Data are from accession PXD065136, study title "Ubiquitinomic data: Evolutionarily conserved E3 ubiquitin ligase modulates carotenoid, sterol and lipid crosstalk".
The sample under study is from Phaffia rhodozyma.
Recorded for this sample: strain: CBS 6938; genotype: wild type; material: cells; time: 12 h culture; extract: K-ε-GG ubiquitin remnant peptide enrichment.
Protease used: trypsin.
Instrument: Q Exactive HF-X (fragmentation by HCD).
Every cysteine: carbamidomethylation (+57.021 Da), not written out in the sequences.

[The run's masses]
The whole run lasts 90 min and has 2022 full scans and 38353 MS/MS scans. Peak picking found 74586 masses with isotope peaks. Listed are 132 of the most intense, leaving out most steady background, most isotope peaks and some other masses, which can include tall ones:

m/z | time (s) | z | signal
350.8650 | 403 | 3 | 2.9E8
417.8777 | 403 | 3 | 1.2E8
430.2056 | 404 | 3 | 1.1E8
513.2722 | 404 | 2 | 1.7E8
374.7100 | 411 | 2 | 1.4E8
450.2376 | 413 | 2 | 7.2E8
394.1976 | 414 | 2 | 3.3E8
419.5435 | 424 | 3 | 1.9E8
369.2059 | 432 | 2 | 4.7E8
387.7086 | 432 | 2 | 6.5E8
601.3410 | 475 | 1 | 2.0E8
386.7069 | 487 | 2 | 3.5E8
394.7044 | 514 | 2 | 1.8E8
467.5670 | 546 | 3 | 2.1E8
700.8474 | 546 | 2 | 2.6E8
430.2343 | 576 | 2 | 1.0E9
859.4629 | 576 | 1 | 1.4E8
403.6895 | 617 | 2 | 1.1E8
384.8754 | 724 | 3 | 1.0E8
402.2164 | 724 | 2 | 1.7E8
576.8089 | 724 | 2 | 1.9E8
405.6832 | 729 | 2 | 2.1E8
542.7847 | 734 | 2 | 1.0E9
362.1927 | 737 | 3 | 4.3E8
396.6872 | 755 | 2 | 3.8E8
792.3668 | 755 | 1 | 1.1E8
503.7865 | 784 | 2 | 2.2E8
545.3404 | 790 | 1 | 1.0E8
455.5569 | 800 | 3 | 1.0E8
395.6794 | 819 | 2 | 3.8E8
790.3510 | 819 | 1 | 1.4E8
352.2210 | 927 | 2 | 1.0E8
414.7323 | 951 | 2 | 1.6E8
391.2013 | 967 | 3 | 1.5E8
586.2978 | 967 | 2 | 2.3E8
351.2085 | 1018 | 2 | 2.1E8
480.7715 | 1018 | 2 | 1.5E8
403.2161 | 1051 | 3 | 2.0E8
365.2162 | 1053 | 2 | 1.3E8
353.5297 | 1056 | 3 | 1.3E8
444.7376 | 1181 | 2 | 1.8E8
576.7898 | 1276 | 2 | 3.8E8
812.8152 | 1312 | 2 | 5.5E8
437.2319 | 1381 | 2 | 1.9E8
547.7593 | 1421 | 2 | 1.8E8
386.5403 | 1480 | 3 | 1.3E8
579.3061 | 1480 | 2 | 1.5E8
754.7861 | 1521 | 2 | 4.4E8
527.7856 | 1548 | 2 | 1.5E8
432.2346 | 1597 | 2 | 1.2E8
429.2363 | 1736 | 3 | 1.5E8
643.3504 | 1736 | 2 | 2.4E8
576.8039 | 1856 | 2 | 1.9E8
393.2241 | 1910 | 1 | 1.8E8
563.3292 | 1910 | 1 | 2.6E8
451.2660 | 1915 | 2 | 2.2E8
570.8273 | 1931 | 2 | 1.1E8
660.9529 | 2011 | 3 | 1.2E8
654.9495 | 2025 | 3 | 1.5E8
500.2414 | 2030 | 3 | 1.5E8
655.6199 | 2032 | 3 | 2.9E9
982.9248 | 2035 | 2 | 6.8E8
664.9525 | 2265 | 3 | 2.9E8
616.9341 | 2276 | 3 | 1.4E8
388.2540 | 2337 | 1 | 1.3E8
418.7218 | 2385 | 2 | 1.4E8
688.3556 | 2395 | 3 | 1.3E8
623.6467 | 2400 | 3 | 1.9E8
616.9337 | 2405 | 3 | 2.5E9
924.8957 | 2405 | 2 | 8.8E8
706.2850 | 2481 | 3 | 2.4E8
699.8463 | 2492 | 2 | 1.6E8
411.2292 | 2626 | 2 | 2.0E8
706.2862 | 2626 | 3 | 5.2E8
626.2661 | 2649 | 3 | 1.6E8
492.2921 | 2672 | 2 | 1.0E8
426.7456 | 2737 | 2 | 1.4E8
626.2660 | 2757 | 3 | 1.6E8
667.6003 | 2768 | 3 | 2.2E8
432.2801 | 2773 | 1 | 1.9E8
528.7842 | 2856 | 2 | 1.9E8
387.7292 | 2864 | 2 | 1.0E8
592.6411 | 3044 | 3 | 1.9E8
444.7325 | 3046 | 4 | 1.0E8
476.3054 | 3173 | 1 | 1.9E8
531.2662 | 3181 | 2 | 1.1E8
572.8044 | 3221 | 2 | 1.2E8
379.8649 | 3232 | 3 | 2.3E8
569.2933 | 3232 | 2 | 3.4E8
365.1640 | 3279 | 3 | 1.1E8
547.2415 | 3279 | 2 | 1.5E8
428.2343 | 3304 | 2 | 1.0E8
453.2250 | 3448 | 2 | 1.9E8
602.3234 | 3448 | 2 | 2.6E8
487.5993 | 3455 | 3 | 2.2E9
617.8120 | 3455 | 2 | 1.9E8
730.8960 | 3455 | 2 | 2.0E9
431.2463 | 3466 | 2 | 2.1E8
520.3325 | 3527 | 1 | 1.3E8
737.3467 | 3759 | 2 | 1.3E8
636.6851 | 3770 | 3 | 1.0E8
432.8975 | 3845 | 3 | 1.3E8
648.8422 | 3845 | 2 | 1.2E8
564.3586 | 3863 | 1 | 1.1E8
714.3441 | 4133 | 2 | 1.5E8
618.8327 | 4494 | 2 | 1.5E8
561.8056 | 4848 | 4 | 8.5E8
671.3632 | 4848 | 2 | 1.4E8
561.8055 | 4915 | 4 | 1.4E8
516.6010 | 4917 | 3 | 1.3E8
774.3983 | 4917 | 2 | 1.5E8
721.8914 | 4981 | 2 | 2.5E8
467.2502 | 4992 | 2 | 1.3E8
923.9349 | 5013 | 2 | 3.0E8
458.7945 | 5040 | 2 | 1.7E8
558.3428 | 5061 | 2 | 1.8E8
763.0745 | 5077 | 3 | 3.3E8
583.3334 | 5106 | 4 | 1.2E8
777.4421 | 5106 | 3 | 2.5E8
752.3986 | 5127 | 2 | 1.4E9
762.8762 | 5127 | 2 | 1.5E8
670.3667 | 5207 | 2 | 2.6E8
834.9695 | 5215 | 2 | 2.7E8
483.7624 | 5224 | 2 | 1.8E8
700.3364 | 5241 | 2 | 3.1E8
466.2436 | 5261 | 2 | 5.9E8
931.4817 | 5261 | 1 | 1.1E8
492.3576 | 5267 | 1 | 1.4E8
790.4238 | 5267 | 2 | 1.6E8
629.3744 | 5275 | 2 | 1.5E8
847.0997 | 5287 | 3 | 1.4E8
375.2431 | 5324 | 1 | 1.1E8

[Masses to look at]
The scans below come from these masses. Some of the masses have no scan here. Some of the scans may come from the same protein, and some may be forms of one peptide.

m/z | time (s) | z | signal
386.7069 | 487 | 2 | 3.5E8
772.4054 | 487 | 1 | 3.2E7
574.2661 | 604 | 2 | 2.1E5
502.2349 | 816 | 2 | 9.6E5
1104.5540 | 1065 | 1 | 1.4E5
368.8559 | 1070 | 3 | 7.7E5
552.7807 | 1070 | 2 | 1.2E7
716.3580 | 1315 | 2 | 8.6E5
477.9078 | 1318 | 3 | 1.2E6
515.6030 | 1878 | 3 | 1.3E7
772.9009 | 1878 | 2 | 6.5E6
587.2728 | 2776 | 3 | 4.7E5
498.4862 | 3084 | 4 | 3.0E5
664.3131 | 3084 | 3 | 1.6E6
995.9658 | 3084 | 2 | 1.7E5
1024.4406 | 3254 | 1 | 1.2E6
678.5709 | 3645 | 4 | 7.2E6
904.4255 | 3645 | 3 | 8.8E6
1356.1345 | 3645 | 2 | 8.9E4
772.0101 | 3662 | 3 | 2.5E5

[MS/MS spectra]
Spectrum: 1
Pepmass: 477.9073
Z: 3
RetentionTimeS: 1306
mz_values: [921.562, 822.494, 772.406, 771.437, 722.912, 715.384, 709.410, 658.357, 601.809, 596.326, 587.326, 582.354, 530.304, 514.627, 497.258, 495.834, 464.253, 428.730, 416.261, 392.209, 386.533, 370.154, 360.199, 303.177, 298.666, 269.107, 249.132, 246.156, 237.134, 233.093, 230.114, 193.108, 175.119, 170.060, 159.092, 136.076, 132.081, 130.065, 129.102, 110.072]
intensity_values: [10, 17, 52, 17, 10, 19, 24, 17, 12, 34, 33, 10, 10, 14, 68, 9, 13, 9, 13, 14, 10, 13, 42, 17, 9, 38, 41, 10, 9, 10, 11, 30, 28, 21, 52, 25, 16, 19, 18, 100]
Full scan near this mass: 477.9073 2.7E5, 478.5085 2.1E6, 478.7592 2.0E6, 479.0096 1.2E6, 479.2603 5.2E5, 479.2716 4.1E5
Peak annotations: imm W at 159.092, y8 at 772.406, y5 at 587.326, y1 at 175.119, y7 at 715.384, y2 at 303.177, y6 at 658.357, y3 at 416.261, y4 at 530.304
Shortlist: {"WSSGK(gg)GGAGNIQR": "high"}
From: Uncharacterized protein (A0A0F7SU67, Phaffia rhodozyma)

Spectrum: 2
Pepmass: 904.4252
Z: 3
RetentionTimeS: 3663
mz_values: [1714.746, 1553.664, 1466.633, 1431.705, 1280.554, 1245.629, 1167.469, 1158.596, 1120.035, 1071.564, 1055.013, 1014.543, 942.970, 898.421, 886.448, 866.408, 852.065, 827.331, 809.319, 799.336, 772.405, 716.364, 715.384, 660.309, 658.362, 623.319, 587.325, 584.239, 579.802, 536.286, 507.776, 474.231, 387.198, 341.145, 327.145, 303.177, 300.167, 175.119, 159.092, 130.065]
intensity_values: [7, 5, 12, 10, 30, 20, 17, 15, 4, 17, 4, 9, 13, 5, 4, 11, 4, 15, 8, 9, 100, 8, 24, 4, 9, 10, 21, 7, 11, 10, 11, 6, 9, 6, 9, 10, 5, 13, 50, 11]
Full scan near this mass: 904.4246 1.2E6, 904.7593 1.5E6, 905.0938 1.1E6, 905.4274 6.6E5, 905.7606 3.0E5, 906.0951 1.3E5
Against scan 1, this peptide measures about 1279.55 Da heavier. Shared peaks include scan 1's y1, y2, y5, y6, y7 and y8.
Peak annotations: y8 at 772.405, imm W at 159.092, b11 at 1280.554, y7 at 715.384, y5 at 587.325, y12 at 1245.629, y10 at 1071.564, b10 at 1167.469, y11 at 1158.596, b7 at 827.331, y17 2+ at 942.970, y1 at 175.119, b12 at 1466.633, y11 2+ at 579.802, y9 2+ at 507.776, y13 at 1431.705, y12 2+ at 623.319, y2 at 303.177, y10 2+ at 536.286, y6 at 658.362, a7 at 799.336, y9 at 1014.543, int(SGK(gg)) at 387.198, b3-H2O at 327.145, y13 2+ at 716.364, b7-H2O at 809.319, b10 2+ at 584.239, int(PNE) at 341.145, int(IWSS) at 474.231, b13 at 1553.664, parent-H2O 3+ at 898.421, int(GK(gg)) at 300.167, y19 2+ at 1055.013
Shortlist: {"ASWEESHPNEIWSSGK(gg)GGAGNIQR": "high"}
From: Uncharacterized protein (A0A0F7SU67, Phaffia rhodozyma)

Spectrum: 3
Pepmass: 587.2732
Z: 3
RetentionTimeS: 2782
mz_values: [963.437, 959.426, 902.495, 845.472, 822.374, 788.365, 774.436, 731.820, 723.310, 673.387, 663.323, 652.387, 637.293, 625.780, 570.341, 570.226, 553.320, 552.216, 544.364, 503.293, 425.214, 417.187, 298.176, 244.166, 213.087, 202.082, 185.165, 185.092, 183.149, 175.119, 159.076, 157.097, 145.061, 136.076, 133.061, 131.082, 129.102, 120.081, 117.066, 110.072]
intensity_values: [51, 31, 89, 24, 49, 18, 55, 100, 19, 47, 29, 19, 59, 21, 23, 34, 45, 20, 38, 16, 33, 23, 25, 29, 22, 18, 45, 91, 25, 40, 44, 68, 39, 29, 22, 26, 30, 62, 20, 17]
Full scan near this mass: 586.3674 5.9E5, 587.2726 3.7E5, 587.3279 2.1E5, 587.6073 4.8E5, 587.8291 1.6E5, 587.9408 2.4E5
Peak annotations: y12 2+ at 731.820, b2 at 185.092, a2 at 157.097, y5 at 637.293, y7 at 822.374, y1 at 175.119, y3 at 425.214, y8 at 959.426, imm Y at 136.076, b3 at 298.176, int(PD) at 213.087, y10 2+ at 625.780, y12-NH3 2+ at 723.310, y13 2+ at 788.365, imm H at 110.072
Shortlist: {"SPLPDYQHGQPDSYR": "high"}
From: Uncharacterized protein (A0A0F7SU67, Phaffia rhodozyma)
Another precursor seems to contribute: SALGATGGVEIAK, charge 2, m/z 587.33; its peaks: b2 at 159.076, y7 at 673.387, y8 at 774.436, y9 at 845.472, y10 at 902.495

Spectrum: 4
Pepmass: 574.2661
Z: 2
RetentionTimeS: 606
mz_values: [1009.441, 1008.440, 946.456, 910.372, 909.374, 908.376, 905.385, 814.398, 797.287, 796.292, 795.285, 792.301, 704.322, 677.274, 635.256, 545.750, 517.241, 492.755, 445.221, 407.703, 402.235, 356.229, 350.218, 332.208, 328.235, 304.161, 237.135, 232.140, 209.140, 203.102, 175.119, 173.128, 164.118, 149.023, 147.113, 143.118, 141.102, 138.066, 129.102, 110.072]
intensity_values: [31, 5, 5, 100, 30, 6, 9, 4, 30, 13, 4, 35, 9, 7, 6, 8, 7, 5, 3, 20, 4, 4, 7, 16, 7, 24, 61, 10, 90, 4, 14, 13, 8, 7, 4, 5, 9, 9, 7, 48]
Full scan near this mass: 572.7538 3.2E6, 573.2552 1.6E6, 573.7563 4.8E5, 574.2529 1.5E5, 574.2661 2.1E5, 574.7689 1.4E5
Peak annotations: y6 at 792.301, y2 at 304.161, y1 at 175.119, y7 at 905.385, y5 at 677.274, a2 at 328.235, b2 at 356.229
Shortlist: {"K(gg)LDEEDER": "fairly high"}
From: Uncharacterized protein (A0A0F7SU67, Phaffia rhodozyma)
Another precursor seems to contribute: HVICGGCEGR, charge 2, m/z 572.75; its peaks: y2 at 232.140, b2 at 237.135, b3 at 350.218, y6 at 635.256, y7 at 795.285, y8 at 908.376

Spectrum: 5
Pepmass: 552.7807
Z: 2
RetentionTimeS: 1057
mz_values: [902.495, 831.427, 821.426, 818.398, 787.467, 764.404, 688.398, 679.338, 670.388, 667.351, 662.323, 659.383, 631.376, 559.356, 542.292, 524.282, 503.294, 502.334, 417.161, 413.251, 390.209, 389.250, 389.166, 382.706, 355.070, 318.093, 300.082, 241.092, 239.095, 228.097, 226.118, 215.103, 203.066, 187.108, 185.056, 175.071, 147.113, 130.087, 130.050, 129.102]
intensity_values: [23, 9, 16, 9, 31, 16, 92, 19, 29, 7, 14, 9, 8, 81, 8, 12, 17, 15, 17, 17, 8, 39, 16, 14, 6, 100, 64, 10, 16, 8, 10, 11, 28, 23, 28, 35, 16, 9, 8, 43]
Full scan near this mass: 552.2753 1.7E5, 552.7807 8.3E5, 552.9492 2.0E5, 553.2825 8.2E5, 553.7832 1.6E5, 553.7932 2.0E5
Peak annotations: b3 at 318.093, y5 at 688.398, y4 at 559.356, b3-H2O at 300.082, y1-H2O at 129.102, y2 at 389.250, a2 at 175.071, y6 at 787.467, y5-H2O at 670.388, b2 at 203.066, b2-H2O at 185.056, int(DV-CO) at 187.108, y7 at 902.495, int(GLK(gg)) at 413.251, b4 at 417.161, a4 at 389.166, y1 at 147.113, y3 at 502.334, int(DV) at 215.103, y1-NH3 at 130.087, int(EGLK(gg)) at 542.292
Shortlist: {"DSDVEGLK(gg)K": "high"}
From: Uncharacterized protein (A0A0F7SU67, Phaffia rhodozyma)

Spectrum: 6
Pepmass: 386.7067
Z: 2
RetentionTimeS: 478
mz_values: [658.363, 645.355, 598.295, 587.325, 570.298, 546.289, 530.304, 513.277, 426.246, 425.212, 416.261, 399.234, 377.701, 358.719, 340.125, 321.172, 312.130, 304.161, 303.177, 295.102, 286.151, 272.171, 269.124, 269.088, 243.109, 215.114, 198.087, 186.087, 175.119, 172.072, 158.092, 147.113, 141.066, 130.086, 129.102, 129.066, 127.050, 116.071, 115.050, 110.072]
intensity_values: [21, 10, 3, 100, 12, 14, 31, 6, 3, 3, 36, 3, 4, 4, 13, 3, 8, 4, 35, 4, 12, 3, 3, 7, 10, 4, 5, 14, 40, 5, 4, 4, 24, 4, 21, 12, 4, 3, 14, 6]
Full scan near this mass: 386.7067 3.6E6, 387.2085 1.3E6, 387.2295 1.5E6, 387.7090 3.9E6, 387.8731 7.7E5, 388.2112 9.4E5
Relative to scan 1, this peptide measures about 659.30 Da lighter. Shared peaks include that scan's y1, y2, y3, y4, y5 and y6.
Peak annotations: y5 at 587.325, y1 at 175.119, y3 at 416.261, y2 at 303.177, y4 at 530.304, y6 at 658.363, b2 at 115.050, b3 at 186.087, b5-NH3 at 340.125, y2-NH3 at 286.151, y5-NH3 at 570.298, int(GA) at 129.066, b4 at 243.109, y4-NH3 at 513.277, int(GN) at 172.072, parent-H2O 2+ at 377.701, a4 at 215.114, a3 at 158.092, b7 at 598.295, y3-NH3 at 399.234, y6-NH3 2+ at 321.172
Shortlist: {"GGAGNIQR": "high"}
From: Uncharacterized protein (A0A0F7SU67, Phaffia rhodozyma)

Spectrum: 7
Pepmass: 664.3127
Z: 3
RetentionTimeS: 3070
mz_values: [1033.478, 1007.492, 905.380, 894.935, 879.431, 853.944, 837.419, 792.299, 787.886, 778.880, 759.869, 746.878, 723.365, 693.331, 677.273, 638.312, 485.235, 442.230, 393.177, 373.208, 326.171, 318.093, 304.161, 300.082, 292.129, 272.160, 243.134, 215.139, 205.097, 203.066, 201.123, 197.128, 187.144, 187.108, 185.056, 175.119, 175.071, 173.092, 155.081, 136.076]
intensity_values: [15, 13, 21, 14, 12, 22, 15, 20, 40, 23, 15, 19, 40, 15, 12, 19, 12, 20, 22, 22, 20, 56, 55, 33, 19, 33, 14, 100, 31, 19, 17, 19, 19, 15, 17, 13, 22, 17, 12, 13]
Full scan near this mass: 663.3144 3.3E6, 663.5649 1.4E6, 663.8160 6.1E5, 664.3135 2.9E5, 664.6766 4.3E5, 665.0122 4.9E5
Compared with scan 4, the neutral mass is about 843.40 Da heavier. Shared peaks include that scan's y1, y2, y5, y6 and y7.
Peak annotations: b3 at 318.093, y2 at 304.161, y12 2+ at 787.886, y11 2+ at 723.365, b3-H2O at 300.082, y12-H2O 2+ at 778.880, a2 at 175.071, y7 at 905.380, y6 at 792.299, b2 at 203.066, y9 2+ at 638.312, b2-H2O at 185.056, y13 2+ at 837.419, y8 at 1033.478, y14 2+ at 894.935, y1 at 175.119, y5 at 677.273
Shortlist: {"DSDVEGLK(gg)KLDEEDER": "fairly high", "DSDVEGLKK(gg)LDEEDER": "very low"}
The fragments leave the site open.
From: Uncharacterized protein (A0A0F7SU67, Phaffia rhodozyma)

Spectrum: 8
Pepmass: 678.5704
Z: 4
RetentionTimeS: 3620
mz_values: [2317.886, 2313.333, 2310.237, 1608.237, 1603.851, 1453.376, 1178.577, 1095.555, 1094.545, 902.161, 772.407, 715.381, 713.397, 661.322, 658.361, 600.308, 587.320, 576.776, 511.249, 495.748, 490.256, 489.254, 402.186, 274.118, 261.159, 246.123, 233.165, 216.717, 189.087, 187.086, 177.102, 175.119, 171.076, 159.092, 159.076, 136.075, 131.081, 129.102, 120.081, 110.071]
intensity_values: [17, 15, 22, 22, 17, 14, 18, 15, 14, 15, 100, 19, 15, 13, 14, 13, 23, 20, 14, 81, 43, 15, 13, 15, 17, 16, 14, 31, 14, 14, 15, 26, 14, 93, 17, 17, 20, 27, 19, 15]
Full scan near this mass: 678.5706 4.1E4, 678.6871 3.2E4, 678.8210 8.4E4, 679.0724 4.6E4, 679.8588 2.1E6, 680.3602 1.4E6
The same neutral mass as scan 2, in a different charge state. The peaks in common include scan 2's y1, y5, y6, y7 and y8.
Peak annotations: y8 at 772.407, imm W at 159.092, y1 at 175.119, y5 at 587.320, a2 at 131.081, y7 at 715.381, b2 at 159.076, imm H at 110.071, y6 at 658.361
Shortlist: {"ASWEESHPNEIWSSGK(gg)GGAGNIQR": "fairly high"}
From: Uncharacterized protein (A0A0F7SU67, Phaffia rhodozyma)

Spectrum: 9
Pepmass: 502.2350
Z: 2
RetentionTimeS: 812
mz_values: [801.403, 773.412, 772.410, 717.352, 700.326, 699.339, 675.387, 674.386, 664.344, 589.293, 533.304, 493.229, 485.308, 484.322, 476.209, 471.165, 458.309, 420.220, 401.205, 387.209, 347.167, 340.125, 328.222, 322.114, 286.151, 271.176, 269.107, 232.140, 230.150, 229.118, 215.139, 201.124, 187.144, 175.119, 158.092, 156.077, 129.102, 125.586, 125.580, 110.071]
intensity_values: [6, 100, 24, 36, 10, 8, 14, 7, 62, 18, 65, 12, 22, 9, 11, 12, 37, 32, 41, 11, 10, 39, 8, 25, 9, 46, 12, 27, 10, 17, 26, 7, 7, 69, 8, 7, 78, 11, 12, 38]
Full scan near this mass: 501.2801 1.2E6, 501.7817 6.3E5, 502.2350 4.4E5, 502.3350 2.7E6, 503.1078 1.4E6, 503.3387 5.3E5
Peak annotations: y1 at 175.119, y5 at 533.304, y6 at 664.344, y7 2+ at 401.205, b3 at 340.125, imm H at 110.071, y4 at 420.220, y2 at 232.140, b3-H2O at 322.114, parent-H2O 2+ at 493.229, b4 at 471.165, int(HM) at 269.107, y1-NH3 at 158.092, int(IS) at 201.124, y7 at 801.403
Shortlist: {"SDHMISTGR": "high"}
From: Uncharacterized protein (A0A0F7SU67, Phaffia rhodozyma)

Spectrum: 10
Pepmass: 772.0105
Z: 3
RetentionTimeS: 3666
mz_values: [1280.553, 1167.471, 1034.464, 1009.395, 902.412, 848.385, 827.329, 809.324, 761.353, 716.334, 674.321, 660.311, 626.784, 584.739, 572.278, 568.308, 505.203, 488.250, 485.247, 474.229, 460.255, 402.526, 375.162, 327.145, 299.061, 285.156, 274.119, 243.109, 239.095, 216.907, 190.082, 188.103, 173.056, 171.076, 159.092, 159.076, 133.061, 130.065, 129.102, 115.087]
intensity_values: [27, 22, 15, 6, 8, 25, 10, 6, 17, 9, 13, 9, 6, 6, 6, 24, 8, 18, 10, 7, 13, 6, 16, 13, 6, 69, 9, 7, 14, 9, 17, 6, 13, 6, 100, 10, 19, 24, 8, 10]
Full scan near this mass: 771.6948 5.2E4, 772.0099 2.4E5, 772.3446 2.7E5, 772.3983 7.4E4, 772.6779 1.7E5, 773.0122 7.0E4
Against scan 8, the neutral mass is about 397.24 Da lighter. Shared peaks include scan 8's b2. Moved by the same mass: scan 8's y5 to 190.082 (y2 here), y8 to 375.162 (y5 here).
Peak annotations: imm W at 159.092, b11 at 1280.553, y9 at 848.385, b10 at 1167.471, y1 at 133.061, y8 at 761.353, y2 at 190.082, y5 at 375.162, y10 at 1034.464, y2-NH3 at 173.056, y7 at 674.321, b3-H2O at 327.145, b7 at 827.329, b2 at 159.076, int(SW) at 274.119, y3-H2O at 243.109, int(SSGK(gg)) at 474.229, b7-H2O at 809.324
Shortlist: {"ASWEESHPNEIWSSGK(gg)GGAGN": "high"}
From: Uncharacterized protein (A0A0F7SU67, Phaffia rhodozyma)

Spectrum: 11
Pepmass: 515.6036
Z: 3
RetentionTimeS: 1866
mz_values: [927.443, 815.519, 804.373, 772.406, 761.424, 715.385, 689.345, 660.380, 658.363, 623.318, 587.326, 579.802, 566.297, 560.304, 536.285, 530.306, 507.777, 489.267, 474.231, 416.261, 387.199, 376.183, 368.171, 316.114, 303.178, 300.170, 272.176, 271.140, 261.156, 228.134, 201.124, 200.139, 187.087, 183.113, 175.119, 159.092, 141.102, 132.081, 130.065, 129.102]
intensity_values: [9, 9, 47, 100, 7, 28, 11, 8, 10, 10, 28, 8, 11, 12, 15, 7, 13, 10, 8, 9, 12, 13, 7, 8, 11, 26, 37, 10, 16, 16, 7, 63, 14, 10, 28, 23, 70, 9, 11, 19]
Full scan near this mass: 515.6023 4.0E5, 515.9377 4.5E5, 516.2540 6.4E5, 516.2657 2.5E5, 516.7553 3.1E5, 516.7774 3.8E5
Compared with scan 1, this peptide measures about 113.09 Da heavier. Recurring here: scan 1's y1, y2, y3, y4, y5, y6, y7 and y8.
Peak annotations: y8 at 772.406, int(NI-CO) at 200.139, a2 at 272.176, y7 at 715.385, y5 at 587.326, y1 at 175.119, b2 at 300.170, imm W at 159.092, int(NI) at 228.134, y10 2+ at 536.285, y9 2+ at 507.777, b3 at 387.199, y2 at 303.178, y6 at 658.363, y12 2+ at 623.318, y3 at 416.261, y11 2+ at 579.802, b4 at 474.231, y4 at 530.306
Shortlist: {"IWSSGK(gg)GGAGNIQR": "high"}
From: Uncharacterized protein (A0A0F7SU67, Phaffia rhodozyma)

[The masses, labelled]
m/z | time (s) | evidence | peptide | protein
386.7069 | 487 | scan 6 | GGAGNIQR | Uncharacterized protein (A0A0F7SU67)
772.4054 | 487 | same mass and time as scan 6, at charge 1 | GGAGNIQR | Uncharacterized protein (A0A0F7SU67)
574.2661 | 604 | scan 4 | K(gg)LDEEDER | Uncharacterized protein (A0A0F7SU67)
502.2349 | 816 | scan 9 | SDHMISTGR | Uncharacterized protein (A0A0F7SU67)
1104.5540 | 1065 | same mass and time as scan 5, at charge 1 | DSDVEGLK(gg)K | Uncharacterized protein (A0A0F7SU67)
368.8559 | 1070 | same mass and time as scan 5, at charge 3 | DSDVEGLK(gg)K | Uncharacterized protein (A0A0F7SU67)
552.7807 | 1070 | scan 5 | DSDVEGLK(gg)K | Uncharacterized protein (A0A0F7SU67)
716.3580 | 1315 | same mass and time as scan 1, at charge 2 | WSSGK(gg)GGAGNIQR | Uncharacterized protein (A0A0F7SU67)
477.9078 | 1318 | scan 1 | WSSGK(gg)GGAGNIQR | Uncharacterized protein (A0A0F7SU67)
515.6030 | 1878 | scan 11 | IWSSGK(gg)GGAGNIQR | Uncharacterized protein (A0A0F7SU67)
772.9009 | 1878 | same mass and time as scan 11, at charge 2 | IWSSGK(gg)GGAGNIQR | Uncharacterized protein (A0A0F7SU67)
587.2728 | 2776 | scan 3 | SPLPDYQHGQPDSYR | Uncharacterized protein (A0A0F7SU67)
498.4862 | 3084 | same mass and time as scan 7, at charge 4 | DSDVEGLK(gg)KLDEEDER (site uncertain) | Uncharacterized protein (A0A0F7SU67)
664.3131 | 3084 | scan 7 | DSDVEGLK(gg)KLDEEDER (site uncertain) | Uncharacterized protein (A0A0F7SU67)
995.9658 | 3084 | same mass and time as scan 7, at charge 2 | DSDVEGLK(gg)KLDEEDER (site uncertain) | Uncharacterized protein (A0A0F7SU67)
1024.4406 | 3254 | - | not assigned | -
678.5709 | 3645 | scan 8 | ASWEESHPNEIWSSGK(gg)GGAGNIQR | Uncharacterized protein (A0A0F7SU67)
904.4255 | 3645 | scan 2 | ASWEESHPNEIWSSGK(gg)GGAGNIQR | Uncharacterized protein (A0A0F7SU67)
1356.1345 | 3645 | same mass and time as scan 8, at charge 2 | ASWEESHPNEIWSSGK(gg)GGAGNIQR | Uncharacterized protein (A0A0F7SU67)
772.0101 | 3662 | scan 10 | ASWEESHPNEIWSSGK(gg)GGAGN | Uncharacterized protein (A0A0F7SU67)

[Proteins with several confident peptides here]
- Scans 1, 2, 3, 4, 5, 6, 7, 8, 9, 10 and 11: 10 peptides of Uncharacterized protein (A0A0F7SU67, Phaffia rhodozyma). These scans cover residues 15-23, 134-148, 166-181 and 184-207 of its 279 residues.